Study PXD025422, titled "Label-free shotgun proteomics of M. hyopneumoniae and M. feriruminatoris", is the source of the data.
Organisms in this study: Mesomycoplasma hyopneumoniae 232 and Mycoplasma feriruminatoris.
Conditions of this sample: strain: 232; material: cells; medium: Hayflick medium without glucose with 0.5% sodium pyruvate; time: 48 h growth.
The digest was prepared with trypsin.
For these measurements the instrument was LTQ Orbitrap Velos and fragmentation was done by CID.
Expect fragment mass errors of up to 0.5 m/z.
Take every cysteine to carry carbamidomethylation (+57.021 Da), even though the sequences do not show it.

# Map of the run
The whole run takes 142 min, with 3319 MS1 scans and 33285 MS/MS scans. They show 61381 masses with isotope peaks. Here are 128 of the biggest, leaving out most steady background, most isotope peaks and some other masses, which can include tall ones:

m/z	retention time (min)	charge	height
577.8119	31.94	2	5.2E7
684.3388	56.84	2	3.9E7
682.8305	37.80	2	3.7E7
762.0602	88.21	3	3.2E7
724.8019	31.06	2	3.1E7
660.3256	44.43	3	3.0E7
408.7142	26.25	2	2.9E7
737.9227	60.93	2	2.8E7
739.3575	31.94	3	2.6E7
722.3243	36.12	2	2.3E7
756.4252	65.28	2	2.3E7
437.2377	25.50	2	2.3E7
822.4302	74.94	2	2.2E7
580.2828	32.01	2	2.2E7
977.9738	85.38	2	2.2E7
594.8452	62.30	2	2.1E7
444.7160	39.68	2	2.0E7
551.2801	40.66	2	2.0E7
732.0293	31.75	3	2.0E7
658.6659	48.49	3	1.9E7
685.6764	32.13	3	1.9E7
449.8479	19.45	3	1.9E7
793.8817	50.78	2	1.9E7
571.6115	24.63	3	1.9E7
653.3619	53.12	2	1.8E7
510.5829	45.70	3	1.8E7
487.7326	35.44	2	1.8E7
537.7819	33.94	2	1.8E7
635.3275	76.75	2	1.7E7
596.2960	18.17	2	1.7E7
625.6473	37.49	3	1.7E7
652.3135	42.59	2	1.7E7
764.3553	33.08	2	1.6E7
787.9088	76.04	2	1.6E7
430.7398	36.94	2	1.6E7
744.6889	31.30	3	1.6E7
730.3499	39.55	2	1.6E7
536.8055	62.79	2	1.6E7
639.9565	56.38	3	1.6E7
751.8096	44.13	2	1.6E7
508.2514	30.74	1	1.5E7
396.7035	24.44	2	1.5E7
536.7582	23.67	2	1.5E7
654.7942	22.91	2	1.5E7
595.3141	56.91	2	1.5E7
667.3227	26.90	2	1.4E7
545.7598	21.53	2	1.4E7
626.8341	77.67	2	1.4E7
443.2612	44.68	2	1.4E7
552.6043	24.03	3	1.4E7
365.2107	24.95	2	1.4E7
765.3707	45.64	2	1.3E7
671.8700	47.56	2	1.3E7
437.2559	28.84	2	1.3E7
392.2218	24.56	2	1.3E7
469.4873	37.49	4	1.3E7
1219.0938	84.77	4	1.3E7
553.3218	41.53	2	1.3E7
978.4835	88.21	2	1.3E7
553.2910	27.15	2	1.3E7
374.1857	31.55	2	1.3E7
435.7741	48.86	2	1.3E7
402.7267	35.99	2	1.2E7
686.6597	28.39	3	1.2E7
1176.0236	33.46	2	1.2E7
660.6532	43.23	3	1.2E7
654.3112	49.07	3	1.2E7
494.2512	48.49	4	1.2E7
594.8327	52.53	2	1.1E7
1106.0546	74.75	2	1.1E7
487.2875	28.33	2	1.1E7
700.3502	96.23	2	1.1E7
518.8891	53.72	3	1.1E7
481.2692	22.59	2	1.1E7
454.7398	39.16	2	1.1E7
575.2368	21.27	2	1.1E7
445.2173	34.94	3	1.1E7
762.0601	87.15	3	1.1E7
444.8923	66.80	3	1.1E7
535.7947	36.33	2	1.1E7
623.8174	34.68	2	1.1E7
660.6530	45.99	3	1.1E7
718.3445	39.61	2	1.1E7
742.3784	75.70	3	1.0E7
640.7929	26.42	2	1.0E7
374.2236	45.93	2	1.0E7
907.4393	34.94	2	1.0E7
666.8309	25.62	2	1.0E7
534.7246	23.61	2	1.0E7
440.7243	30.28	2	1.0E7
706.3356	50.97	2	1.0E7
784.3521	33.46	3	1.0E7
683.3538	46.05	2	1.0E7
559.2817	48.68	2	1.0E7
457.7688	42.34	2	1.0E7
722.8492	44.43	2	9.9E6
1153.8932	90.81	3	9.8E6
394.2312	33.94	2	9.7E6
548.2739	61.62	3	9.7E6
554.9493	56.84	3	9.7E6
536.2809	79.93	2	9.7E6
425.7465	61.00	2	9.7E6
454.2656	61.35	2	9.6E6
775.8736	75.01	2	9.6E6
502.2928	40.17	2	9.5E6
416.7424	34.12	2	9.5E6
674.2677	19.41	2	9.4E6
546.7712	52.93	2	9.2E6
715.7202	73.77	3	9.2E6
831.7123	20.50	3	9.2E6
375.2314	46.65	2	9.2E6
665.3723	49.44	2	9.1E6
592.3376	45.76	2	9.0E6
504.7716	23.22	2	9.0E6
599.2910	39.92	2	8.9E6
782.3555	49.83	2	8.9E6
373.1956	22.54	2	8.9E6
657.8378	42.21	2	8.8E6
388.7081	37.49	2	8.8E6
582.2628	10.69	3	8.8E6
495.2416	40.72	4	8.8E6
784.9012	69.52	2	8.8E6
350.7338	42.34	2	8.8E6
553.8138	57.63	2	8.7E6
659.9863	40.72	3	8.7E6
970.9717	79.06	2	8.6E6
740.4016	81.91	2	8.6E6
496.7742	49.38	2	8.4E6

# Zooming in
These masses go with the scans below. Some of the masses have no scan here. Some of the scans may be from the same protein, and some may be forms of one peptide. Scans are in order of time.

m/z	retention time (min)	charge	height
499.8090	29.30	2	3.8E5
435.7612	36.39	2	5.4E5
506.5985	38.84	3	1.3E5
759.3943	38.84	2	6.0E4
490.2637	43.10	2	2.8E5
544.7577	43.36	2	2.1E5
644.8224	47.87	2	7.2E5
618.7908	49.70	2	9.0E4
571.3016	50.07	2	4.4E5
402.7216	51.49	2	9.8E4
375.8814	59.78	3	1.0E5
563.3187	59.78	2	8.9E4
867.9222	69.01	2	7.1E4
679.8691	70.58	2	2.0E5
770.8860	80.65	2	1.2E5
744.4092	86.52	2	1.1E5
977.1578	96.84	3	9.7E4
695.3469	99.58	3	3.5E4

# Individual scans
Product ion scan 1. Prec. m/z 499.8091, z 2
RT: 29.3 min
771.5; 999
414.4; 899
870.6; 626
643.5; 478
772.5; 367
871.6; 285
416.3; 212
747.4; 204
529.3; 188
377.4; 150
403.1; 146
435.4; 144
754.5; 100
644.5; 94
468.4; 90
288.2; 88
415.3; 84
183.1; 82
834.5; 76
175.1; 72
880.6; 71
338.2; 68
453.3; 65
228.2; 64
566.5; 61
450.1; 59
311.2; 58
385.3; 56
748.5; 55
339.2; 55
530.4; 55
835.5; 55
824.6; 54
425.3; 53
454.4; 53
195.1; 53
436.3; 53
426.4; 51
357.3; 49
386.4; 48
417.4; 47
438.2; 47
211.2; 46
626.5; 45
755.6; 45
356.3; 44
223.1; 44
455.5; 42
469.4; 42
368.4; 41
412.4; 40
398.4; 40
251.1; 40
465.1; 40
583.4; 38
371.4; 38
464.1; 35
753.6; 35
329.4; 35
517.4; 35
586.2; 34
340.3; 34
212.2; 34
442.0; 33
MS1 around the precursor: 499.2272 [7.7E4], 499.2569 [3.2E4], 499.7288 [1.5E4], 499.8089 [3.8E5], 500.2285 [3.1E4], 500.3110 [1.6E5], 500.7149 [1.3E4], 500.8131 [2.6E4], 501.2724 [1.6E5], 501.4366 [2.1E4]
Fragment annotation:
175.1	y(1)
288.2	y(2)
416.3	y(3)
529.3	y(4)
643.5	y(5)
771.5	y(6)
870.6	y(7)
228.2	b(2)
356.3	b(3)
583.4	b(5)
824.6	b(7)
398.4	y(3)-18
626.5	y(5)-17
754.5	y(6)-17
211.2	b(2)-17
338.2	b(3)-18
453.3	b(4)-17
566.5	b(5)-17
417.4	y(3)+i
530.4	y(4)+i
644.5	y(5)+i
755.6	y(6)-17+i
772.5	y(6)+i
871.6	y(7)+i
Ranking: {"KVQNLQIR": "99%"}
Protein: Serine protease, subtilase family active site (mhp287, Q601B5, Mesomycoplasma hyopneumoniae)

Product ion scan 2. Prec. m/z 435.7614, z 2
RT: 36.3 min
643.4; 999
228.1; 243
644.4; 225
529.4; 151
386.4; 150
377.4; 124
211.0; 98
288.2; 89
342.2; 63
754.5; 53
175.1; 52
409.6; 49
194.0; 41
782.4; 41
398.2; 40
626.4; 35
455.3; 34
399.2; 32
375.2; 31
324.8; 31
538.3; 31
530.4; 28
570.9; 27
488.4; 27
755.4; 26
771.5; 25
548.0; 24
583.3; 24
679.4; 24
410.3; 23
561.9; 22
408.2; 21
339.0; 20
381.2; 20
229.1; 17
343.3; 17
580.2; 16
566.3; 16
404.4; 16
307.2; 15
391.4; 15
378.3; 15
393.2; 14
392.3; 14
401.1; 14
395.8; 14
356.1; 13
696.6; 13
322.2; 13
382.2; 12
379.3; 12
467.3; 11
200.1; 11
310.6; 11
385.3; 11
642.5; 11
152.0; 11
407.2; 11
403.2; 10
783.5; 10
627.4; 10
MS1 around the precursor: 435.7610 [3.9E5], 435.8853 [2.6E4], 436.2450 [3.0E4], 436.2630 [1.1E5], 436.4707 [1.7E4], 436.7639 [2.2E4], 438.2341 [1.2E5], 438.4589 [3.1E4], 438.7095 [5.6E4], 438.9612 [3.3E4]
Compared with scan 1, this peptide measures about 128.10 Da lighter. Shared peaks include that scan's y(1), y(2), y(4), y(5) and y(6). Shifted by that mass: scan 1's b(3) to 228.1 (b(2) here), b(5) to 455.3 (b(4) here).
Fragment annotation:
175.1	y(1)
288.2	y(2)
529.4	y(4)
643.4	y(5)
771.5	y(6)
386.4	y(6)(2+)
228.1	b(2)
342.2	b(3)
455.3	b(4)
583.3	b(5)
398.2	y(3)-18
626.4	y(5)-17
754.5	y(6)-17
211.0	b(2)-17
679.4	b(6)-17
530.4	y(4)+i
627.4	y(5)-17+i
644.4	y(5)+i
755.4	y(6)-17+i
Ranking: {"VQNLQIR": "99%"}
Protein: Serine protease, subtilase family active site (mhp287, Q601B5, Mesomycoplasma hyopneumoniae)

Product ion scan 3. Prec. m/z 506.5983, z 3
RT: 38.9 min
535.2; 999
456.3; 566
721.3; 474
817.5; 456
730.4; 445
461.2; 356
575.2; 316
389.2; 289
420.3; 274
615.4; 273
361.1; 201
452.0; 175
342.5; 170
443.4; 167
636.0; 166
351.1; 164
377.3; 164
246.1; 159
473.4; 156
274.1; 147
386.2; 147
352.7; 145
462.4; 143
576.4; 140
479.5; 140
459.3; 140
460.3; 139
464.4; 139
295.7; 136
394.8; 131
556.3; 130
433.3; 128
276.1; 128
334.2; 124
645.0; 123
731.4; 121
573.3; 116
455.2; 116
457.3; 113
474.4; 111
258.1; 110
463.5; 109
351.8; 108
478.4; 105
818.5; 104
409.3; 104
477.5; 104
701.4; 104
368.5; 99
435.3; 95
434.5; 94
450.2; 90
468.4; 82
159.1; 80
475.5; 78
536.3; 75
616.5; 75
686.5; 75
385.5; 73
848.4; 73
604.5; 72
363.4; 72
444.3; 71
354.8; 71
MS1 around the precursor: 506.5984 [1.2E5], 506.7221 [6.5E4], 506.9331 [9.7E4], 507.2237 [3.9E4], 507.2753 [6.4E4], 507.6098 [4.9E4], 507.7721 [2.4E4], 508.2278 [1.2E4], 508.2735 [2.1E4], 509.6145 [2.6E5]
Fragment annotation:
276.1	y(2)
389.2	y(3)
615.4	y(5)
730.4	y(6)
817.5	y(7)
409.3	y(7)(2+)
473.4	y(8)(2+)
645.0	y(11)(2+)
459.3	b(4)
573.3	b(5)
701.4	b(6)
351.1	b(6)(2+)
394.8	b(7)(2+)
686.5	b(12)(2+)
258.1	y(2)-18
616.5	y(5)+i
731.4	y(6)+i
818.5	y(7)+i
Ranking: {"TKNDNQSDILIEK": "99%"}
Protein: Serine protease, subtilase family active site (mhp287, Q601B5, Mesomycoplasma hyopneumoniae)

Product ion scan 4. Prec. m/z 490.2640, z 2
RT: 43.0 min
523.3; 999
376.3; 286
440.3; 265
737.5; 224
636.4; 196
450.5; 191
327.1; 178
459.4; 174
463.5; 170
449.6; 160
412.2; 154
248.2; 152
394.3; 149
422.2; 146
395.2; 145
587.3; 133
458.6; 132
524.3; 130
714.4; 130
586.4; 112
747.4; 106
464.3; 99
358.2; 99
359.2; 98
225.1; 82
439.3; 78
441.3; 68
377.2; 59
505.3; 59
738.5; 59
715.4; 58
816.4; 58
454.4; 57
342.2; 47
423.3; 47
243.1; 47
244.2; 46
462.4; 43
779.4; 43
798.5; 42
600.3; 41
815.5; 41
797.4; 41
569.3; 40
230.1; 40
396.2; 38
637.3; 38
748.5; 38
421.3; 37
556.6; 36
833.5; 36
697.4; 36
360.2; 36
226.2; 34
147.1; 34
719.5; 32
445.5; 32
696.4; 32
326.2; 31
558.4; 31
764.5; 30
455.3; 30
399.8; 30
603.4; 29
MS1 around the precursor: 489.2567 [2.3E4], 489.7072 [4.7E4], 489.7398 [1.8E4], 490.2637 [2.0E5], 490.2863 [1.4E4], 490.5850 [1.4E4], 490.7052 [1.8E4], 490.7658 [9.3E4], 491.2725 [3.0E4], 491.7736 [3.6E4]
Fragment annotation:
147.1	y(1)
248.2	y(2)
376.3	y(3)
523.3	y(4)
636.4	y(5)
737.5	y(6)
243.1	b(2)
358.2	y(3)-18
505.3	y(4)-18
719.5	y(6)-18
225.1	b(2)-18
326.2	b(3)-18
327.1	b(3)-17
439.3	b(4)-18
440.3	b(4)-17
586.4	b(5)-18
587.3	b(5)-17
714.4	b(6)-18
815.5	b(7)-18
816.4	b(7)-17
377.2	y(3)+i
441.3	b(4)-17+i
524.3	y(4)+i
637.3	y(5)+i
738.5	y(6)+i
Ranking: {"QNTLFQTK": "98%"}
Protein: Serine protease, subtilase family active site (mhp287, Q601B5, Mesomycoplasma hyopneumoniae)

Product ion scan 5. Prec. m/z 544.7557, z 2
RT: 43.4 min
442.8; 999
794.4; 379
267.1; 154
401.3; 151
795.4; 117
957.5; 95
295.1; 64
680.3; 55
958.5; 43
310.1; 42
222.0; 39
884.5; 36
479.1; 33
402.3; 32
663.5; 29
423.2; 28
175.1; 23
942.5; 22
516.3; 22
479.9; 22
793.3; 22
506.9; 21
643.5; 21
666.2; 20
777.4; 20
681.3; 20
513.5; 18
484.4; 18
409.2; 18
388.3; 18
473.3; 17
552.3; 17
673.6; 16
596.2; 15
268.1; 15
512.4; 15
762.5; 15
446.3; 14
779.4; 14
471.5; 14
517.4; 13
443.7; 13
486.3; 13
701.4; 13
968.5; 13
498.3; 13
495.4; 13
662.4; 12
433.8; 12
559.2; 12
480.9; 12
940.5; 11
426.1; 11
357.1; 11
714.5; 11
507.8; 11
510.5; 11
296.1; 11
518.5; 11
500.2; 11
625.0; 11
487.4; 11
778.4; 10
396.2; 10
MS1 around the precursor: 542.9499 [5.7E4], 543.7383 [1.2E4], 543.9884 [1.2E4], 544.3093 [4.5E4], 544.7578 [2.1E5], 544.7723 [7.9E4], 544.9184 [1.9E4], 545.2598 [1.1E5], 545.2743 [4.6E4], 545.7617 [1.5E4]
Fragment annotation:
310.1	y(2)
423.2	y(3)
680.3	y(5)
794.4	y(6)
957.5	y(7)
295.1	b(2)
942.5	b(7)
267.1	a(2)
681.3	y(5)+i
795.4	y(6)+i
958.5	y(7)+i
Ranking: {"MYNQEIYK": "98%"}
Protein: Serine protease, subtilase family active site (mhp287, Q601B5, Mesomycoplasma hyopneumoniae)

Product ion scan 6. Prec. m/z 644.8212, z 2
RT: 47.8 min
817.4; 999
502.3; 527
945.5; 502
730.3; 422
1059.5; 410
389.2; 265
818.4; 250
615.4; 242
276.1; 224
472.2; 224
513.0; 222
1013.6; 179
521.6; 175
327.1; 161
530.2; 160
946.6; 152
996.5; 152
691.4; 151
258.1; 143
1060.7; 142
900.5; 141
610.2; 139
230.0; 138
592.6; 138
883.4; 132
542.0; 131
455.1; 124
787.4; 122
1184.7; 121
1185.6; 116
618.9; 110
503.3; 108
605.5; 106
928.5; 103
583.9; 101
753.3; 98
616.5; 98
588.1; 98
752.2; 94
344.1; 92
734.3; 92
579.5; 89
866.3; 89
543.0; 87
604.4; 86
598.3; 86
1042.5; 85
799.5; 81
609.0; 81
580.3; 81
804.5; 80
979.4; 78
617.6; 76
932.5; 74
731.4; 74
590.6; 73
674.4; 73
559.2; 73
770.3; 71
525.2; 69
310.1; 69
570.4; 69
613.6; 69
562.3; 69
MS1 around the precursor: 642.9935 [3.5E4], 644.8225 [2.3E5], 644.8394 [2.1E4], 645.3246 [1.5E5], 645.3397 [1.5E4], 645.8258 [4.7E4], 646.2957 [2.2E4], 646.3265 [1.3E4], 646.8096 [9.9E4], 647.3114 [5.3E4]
Relative to scan 3, this peptide measures about 229.15 Da lighter. Recurring here: that scan's y(2), y(3), y(5), y(6) and y(7). Moved by the same mass, divided by the ion's charge: scan 3's b(4) to 230.0 (b(2) here), b(5) to 344.1 (b(3) here), b(6) to 472.2 (b(4) here), y(11)(2+) to 530.2 (y(9)(2+) here).
Fragment annotation:
276.1	y(2)
389.2	y(3)
502.3	y(4)
615.4	y(5)
730.3	y(6)
817.4	y(7)
945.5	y(8)
1059.5	y(9)
530.2	y(9)(2+)
588.1	y(10)(2+)
230.0	b(2)
344.1	b(3)
472.2	b(4)
559.2	b(5)
674.4	b(6)
787.4	b(7)
900.5	b(8)
1013.6	b(9)
799.5	y(7)-18
928.5	y(8)-17
1042.5	y(9)-17
327.1	b(3)-17
455.1	b(4)-17
770.3	b(7)-17
883.4	b(8)-17
996.5	b(9)-17
503.3	y(4)+i
616.5	y(5)+i
731.4	y(6)+i
818.4	y(7)+i
946.6	y(8)+i
1060.7	y(9)+i
Ranking: {"NDNQSDILIEK": "99%"}
Protein: Serine protease, subtilase family active site (mhp287, Q601B5, Mesomycoplasma hyopneumoniae)

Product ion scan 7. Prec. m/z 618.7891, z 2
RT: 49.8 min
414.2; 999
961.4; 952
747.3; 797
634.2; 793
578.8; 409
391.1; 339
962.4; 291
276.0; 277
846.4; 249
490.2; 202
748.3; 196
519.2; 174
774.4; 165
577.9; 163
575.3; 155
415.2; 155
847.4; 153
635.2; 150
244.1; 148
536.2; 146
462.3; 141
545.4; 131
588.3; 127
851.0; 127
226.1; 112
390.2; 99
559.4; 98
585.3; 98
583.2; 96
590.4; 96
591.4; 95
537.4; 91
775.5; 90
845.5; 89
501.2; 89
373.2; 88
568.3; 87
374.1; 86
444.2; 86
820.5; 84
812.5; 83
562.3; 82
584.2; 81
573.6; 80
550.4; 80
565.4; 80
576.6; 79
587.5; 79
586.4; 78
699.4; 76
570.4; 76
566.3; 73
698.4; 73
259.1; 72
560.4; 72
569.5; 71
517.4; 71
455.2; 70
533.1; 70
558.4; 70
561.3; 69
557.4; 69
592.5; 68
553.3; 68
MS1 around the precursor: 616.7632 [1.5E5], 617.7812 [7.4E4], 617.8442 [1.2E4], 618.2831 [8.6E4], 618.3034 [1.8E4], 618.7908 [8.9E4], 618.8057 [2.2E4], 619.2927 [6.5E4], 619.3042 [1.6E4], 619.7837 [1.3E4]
Fragment annotation: no assignments
Ranking: no peptide assigned

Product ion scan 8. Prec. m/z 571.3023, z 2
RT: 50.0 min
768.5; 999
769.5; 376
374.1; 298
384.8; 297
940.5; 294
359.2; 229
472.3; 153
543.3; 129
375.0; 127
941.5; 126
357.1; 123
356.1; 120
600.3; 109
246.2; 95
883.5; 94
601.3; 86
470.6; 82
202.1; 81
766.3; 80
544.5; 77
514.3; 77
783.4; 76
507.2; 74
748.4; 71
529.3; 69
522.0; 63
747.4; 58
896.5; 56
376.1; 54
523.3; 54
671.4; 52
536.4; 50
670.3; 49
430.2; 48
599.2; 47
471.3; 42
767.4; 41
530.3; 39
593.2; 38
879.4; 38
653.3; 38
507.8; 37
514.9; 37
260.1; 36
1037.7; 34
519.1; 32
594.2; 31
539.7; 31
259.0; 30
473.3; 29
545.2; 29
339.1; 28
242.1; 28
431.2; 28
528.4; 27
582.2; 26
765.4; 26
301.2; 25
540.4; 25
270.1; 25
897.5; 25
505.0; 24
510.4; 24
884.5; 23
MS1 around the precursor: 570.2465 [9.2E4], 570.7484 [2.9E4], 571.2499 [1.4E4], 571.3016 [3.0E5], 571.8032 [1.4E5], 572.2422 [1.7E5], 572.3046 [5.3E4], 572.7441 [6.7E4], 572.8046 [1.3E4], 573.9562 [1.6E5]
Fragment annotation:
246.2	y(2)
359.2	y(3)
472.3	y(4)
543.3	y(5)
671.4	y(6)
768.5	y(7)
384.8	y(7)(2+)
883.5	y(8)
940.5	y(9)
514.3	y(10)(2+)
202.1	b(2)
374.1	b(4)
599.2	b(6)
670.3	b(7)
783.4	b(8)
896.5	b(9)
242.1	b(3)-17
356.1	b(4)-18
357.1	b(4)-17
582.2	b(6)-17
653.3	b(7)-17
765.4	b(8)-18
766.3	b(8)-17
879.4	b(9)-17
473.3	y(4)+i
767.4	b(8)-17+i
769.5	y(7)+i
884.5	y(8)+i
897.5	b(9)+i
941.5	y(9)+i
Ranking: {"NSGDPQALLAR": "99%"}
Protein: Serine protease, subtilase family active site (mhp287, Q601B5, Mesomycoplasma hyopneumoniae)

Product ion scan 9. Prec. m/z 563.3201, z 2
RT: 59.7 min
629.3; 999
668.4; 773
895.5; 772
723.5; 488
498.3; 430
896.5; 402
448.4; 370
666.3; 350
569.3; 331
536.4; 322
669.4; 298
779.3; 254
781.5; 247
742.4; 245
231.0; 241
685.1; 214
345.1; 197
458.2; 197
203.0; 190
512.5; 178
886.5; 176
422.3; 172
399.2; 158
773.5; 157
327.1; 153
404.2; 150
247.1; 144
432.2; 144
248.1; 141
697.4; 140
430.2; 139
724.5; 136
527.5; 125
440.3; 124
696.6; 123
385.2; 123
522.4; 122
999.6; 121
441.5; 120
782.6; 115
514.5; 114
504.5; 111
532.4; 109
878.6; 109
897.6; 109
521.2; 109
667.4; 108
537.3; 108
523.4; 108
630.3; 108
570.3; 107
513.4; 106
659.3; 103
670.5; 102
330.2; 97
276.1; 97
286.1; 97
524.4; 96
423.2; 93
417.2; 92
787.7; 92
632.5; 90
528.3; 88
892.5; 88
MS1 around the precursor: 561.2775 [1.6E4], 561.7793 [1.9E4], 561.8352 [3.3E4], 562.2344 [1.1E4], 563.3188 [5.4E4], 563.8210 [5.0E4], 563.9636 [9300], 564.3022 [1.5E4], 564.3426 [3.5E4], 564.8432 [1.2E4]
Fragment annotation:
422.3	y(3)
569.3	y(4)
668.4	y(5)
781.5	y(6)
895.5	y(7)
448.4	y(7)(2+)
231.0	b(2)
345.1	b(3)
458.2	b(4)
327.1	b(3)-18
203.0	a(2)
570.3	y(4)+i
669.4	y(5)+i
782.6	y(6)+i
896.5	y(7)+i
Ranking: {"TENLVFFKK": "99%"}
Protein: Serine protease, subtilase family active site (mhp287, Q601B5, Mesomycoplasma hyopneumoniae)

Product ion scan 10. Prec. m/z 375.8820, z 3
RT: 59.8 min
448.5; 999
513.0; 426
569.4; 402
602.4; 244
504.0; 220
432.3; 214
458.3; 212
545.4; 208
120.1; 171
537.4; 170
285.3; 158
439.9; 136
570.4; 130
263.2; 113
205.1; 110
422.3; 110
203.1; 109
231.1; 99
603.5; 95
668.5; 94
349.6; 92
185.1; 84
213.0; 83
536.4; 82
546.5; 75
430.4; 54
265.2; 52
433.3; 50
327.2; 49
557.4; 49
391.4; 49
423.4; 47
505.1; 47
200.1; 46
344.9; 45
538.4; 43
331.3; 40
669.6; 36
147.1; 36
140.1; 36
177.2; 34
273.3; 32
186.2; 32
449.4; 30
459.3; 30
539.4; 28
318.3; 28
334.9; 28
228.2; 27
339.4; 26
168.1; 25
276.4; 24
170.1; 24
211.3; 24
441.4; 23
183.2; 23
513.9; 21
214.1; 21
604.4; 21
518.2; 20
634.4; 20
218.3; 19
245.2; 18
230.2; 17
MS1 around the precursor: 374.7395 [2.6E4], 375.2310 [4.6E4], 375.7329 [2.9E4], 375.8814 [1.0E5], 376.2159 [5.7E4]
Same neutral mass as scan 9, in a different charge state and at about the same time. The peaks in common include scan 9's b(2), b(4), y(3), y(4), y(5) and y(7)(2+).
Fragment annotation:
147.1	y(1)
422.3	y(3)
569.4	y(4)
285.3	y(4)(2+)
668.5	y(5)
334.9	y(5)(2+)
391.4	y(6)(2+)
448.5	y(7)(2+)
513.0	y(8)(2+)
231.1	b(2)
458.3	b(4)
557.4	b(5)
504.0	y(8)-18(2+)
213.0	b(2)-18
327.2	b(3)-18
203.1	a(2)
120.1	imm. F
459.3	b(4)+i
570.4	y(4)+i
669.6	y(5)+i
Ranking: {"TENLVFFKK": "99%"}
Protein: Serine protease, subtilase family active site (mhp287, Q601B5, Mesomycoplasma hyopneumoniae)

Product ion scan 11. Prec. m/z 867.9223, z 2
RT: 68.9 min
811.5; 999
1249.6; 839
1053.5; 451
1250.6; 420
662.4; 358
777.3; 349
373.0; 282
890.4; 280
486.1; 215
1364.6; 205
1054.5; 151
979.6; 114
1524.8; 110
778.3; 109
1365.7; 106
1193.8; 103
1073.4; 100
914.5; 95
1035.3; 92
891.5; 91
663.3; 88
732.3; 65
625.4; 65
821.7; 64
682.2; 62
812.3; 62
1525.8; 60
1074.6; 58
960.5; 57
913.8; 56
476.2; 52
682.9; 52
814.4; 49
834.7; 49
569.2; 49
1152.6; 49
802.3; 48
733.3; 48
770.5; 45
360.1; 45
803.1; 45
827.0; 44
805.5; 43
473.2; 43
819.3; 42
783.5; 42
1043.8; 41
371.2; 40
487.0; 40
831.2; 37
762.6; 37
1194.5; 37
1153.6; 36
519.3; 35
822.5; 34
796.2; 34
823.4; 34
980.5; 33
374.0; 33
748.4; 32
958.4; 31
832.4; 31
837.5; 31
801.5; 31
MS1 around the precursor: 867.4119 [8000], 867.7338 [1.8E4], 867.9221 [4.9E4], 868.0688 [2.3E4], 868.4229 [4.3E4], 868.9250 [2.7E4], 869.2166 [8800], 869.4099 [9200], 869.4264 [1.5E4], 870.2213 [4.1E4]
Fragment annotation:
476.2	y(4)
662.4	y(6)
777.3	y(7)
890.4	y(8)
1053.5	y(9)
1152.6	y(10)
1249.6	y(11)
625.4	y(11)(2+)
1364.6	y(12)
682.9	y(12)(2+)
1524.8	y(13)
811.5	y(14)(2+)
371.2	b(3)
486.1	b(4)
682.2	b(6)
958.4	b(8)
1073.4	b(9)
487.0	b(4)+i
663.3	y(6)+i
778.3	y(7)+i
891.5	y(8)+i
1054.5	y(9)+i
1074.6	b(9)+i
1153.6	y(10)+i
1250.6	y(11)+i
1365.7	y(12)+i
1525.8	y(13)+i
Ranking: {"IPCDPVYIDGETISR": "99%"}
Protein: Serine protease, subtilase family active site (mhp287, Q601B5, Mesomycoplasma hyopneumoniae)

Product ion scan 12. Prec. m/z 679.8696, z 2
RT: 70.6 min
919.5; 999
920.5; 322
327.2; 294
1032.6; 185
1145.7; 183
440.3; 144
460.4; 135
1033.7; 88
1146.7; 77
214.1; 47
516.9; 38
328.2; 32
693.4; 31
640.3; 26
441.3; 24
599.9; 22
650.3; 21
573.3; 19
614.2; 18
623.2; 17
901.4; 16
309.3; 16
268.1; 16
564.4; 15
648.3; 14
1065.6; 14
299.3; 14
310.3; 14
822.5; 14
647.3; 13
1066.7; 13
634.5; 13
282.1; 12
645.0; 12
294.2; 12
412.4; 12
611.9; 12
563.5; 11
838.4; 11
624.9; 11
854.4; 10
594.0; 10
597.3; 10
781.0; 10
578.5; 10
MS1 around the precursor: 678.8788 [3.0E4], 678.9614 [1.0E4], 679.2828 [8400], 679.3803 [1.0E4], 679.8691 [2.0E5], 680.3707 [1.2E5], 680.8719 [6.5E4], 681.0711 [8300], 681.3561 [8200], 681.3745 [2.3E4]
Fragment annotation:
693.4	y(6)
919.5	y(8)
460.4	y(8)(2+)
1032.6	y(9)
516.9	y(9)(2+)
1145.7	y(10)
214.1	b(2)
327.2	b(3)
440.3	b(4)
441.3	b(4)+i
920.5	y(8)+i
1033.7	y(9)+i
1146.7	y(10)+i
Ranking: {"NVIIPEN[Deamidated]GQVFK": "98%"}
Protein: Serine protease, subtilase family active site (mhp287, Q601B5, Mesomycoplasma hyopneumoniae)

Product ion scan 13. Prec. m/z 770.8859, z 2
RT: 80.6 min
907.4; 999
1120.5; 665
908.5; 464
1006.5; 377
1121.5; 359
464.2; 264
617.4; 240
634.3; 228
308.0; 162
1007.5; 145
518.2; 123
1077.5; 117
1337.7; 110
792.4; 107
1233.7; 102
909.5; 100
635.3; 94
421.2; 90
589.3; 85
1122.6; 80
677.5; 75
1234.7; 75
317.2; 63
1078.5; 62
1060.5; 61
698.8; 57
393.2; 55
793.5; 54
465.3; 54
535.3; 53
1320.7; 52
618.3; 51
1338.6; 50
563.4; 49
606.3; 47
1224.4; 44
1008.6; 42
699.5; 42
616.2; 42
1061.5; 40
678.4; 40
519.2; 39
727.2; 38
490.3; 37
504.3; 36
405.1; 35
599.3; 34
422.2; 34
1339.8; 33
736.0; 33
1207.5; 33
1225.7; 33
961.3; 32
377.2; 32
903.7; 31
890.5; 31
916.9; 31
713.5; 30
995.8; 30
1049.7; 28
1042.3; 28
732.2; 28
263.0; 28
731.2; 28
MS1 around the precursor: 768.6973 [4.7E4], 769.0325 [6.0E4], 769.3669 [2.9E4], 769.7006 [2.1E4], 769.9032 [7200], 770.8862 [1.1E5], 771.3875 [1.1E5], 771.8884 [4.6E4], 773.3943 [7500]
Fragment annotation:
317.2	y(3)
464.2	y(4)
563.4	y(5)
677.5	y(6)
792.4	y(7)
907.4	y(8)
1006.5	y(9)
1120.5	y(10)
1233.7	y(11)
308.0	b(3)
421.2	b(4)
535.3	b(5)
634.3	b(6)
1077.5	b(10)
1224.4	b(11)
1337.7	b(12)
890.5	y(8)-17
518.2	b(5)-17
616.2	b(6)-18
961.3	b(9)-17
1060.5	b(10)-17
1207.5	b(11)-17
1320.7	b(12)-17
393.2	a(4)
606.3	a(6)
617.4	b(6)-17 or y(11)(2+)
422.2	b(4)+i
465.3	y(4)+i
519.2	b(5)-17+i
635.3	b(6)+i
678.4	y(6)+i
793.5	y(7)+i
908.5	y(8)+i
1007.5	y(9)+i
1061.5	b(10)-17+i
1078.5	b(10)+i
1121.5	y(10)+i
1234.7	y(11)+i
1338.6	b(12)+i
Ranking: {"SGYINVDDNVFLGK": "99%"}
Protein: Serine protease, subtilase family active site (mhp287, Q601B5, Mesomycoplasma hyopneumoniae)

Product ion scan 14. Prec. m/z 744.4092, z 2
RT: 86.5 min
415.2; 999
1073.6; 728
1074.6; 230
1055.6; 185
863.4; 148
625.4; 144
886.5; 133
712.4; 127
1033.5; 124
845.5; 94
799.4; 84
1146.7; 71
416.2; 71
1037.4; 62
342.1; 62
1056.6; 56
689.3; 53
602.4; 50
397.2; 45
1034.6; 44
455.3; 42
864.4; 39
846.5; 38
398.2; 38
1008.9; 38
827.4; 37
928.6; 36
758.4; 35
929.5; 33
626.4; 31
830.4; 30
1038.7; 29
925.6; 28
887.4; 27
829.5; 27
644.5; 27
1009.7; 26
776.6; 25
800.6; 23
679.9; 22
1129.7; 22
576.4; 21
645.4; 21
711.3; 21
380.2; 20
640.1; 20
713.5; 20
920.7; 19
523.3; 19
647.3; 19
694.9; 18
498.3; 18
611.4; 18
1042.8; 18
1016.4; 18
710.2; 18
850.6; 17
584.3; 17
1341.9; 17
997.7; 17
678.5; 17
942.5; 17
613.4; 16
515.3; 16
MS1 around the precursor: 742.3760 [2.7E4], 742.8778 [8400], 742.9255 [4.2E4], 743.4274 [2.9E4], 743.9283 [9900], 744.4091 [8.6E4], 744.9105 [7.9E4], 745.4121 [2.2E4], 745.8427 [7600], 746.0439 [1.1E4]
Fragment annotation:
415.2	y(4)
625.4	y(6)
712.4	y(7)
799.4	y(8)
886.5	y(9)
1033.5	y(10)
1146.7	y(11)
342.1	b(3)
455.3	b(4)
602.4	b(5)
689.3	b(6)
863.4	b(8)
1073.6	b(10)
397.2	y(4)-18
1129.7	y(11)-17
584.3	b(5)-18
758.4	b(7)-18
845.5	b(8)-18
1055.6	b(10)-18
416.2	y(4)+i
626.4	y(6)+i
713.5	y(7)+i
800.6	y(8)+i
846.5	b(8)-18+i
864.4	b(8)+i
887.4	y(9)+i
1034.6	y(10)+i
1074.6	b(10)+i
Ranking: {"DLIIFSSSPIPGNK": "99%"}
Protein: Serine protease, subtilase family active site (mhp287, Q601B5, Mesomycoplasma hyopneumoniae)

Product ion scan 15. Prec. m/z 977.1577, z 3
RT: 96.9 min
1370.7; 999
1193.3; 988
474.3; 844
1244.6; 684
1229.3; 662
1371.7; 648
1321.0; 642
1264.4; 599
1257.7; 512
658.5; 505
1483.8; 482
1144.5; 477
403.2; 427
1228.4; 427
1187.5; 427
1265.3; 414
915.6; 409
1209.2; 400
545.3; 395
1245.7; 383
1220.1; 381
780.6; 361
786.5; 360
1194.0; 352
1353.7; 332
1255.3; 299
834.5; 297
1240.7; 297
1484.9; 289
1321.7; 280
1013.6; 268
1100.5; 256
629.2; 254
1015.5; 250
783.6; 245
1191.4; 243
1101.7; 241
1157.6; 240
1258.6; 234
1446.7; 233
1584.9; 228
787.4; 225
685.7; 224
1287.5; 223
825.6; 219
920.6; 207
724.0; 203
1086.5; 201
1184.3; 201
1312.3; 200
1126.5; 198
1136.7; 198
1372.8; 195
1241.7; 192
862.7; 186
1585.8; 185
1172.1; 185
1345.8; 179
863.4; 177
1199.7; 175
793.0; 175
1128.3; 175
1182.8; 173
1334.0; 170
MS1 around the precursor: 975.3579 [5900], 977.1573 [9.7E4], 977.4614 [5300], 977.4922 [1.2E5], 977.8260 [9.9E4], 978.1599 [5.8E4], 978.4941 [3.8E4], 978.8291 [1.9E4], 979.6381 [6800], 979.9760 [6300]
Fragment annotation:
403.2	y(3)
474.3	y(4)
545.3	y(5)
658.5	y(6)
786.5	y(7)
1100.5	y(10)
1187.5	y(11)
1244.6	y(12)
1345.8	y(13)
1446.7	y(14)
724.0	y(14)(2+)
780.6	y(15)(2+)
1209.2	y(22)(2+)
1287.5	y(24)(2+)
1013.6	b(9)
1257.7	b(11)
1370.7	b(12)
1483.8	b(13)
1584.9	b(14)
793.0	b(14)(2+)
1136.7	b(21)(2+)
1193.3	b(22)(2+)
1228.4	b(23)(2+)
1264.4	b(24)(2+)
1321.0	b(25)(2+)
1126.5	b(10)-18
1353.7	b(12)-17
834.5	b(15)-18(2+)
1184.3	b(22)-18(2+)
1255.3	b(24)-18(2+)
915.6	y(8) or b(17)(2+)
1144.5	b(10) or y(21)(2+)
787.4	y(7)+i
1245.7	y(12)+i
1371.7	b(12)+i
1484.9	b(13)+i
1585.8	b(14)+i
Ranking: {"NLEGVEENQMLILTTGSQGEQLAALDR": "99%"}
Protein: Serine protease, subtilase family active site (mhp287, Q601B5, Mesomycoplasma hyopneumoniae)

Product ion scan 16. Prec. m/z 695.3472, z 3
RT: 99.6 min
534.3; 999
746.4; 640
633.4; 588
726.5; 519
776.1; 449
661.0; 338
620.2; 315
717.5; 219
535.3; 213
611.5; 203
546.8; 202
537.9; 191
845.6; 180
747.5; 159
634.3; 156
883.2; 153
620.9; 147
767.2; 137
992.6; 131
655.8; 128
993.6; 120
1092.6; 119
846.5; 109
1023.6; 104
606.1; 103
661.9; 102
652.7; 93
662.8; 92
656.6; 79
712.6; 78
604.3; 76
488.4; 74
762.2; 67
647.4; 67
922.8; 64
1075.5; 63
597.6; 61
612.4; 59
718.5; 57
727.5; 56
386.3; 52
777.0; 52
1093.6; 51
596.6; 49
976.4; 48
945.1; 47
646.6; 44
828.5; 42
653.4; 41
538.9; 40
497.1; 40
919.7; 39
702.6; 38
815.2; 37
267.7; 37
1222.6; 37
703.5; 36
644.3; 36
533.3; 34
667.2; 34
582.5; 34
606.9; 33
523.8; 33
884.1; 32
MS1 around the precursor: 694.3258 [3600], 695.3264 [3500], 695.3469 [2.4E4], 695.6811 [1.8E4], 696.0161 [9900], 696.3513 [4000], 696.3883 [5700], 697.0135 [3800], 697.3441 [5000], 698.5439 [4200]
Fragment annotation:
534.3	y(4)
267.7	y(4)(2+)
633.4	y(5)
746.4	y(6)
845.6	y(7)
992.6	y(8)
1092.6	b(9)
726.5	b(12)(2+)
776.1	b(13)(2+)
1075.5	b(9)-17
1222.6	b(10)-17
661.0	b(11)-18(2+)
717.5	b(12)-18(2+)
767.2	b(13)-18(2+)
546.8	b(9)(2+) or y(9)(2+)
620.2	y(10)(2+) or b(10)(2+)
535.3	y(4)+i
634.3	y(5)+i
747.5	y(6)+i
1093.6	b(9)+i
Ranking: {"QEMREN[Deamidated]GFVFVLVPFDR": "80%"}
Protein: Serine protease, subtilase family active site (mhp287, Q601B5, Mesomycoplasma hyopneumoniae), if the peptide is right

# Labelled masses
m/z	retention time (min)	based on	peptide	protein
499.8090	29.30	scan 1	KVQNLQIR	mhp287
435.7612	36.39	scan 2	VQNLQIR	mhp287
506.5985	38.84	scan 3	TKNDNQSDILIEK	mhp287
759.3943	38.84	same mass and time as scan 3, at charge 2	TKNDNQSDILIEK	mhp287
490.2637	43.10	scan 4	QNTLFQTK	mhp287
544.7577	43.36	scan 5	MYNQEIYK	mhp287
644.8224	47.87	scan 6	NDNQSDILIEK	mhp287
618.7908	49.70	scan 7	no label	-
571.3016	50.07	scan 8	NSGDPQALLAR	mhp287
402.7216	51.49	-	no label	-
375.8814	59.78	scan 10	TENLVFFKK	mhp287
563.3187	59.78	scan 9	TENLVFFKK	mhp287
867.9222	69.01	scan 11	IPCDPVYIDGETISR	mhp287
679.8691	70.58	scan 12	NVIIPEN[Deamidated]GQVFK	mhp287
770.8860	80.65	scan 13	SGYINVDDNVFLGK	mhp287
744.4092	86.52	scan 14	DLIIFSSSPIPGNK	mhp287
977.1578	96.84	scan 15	NLEGVEENQMLILTTGSQGEQLAALDR	mhp287
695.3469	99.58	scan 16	QEMREN[Deamidated]GFVFVLVPFDR (uncertain)	mhp287, if the peptide is right

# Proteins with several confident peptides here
- Scans 1, 2, 3, 4, 5, 6, 8, 9, 10, 11, 12, 13, 14 and 15: 13 peptides of Serine protease, subtilase family active site (mhp287, Q601B5, Mesomycoplasma hyopneumoniae). These scans cover residues 269-309, 324-337, 412-431, 436-450, 624-631, 668-680, 700-708, 747-757 and 768-775 of its 813 residues. Scan 16 may belong here too.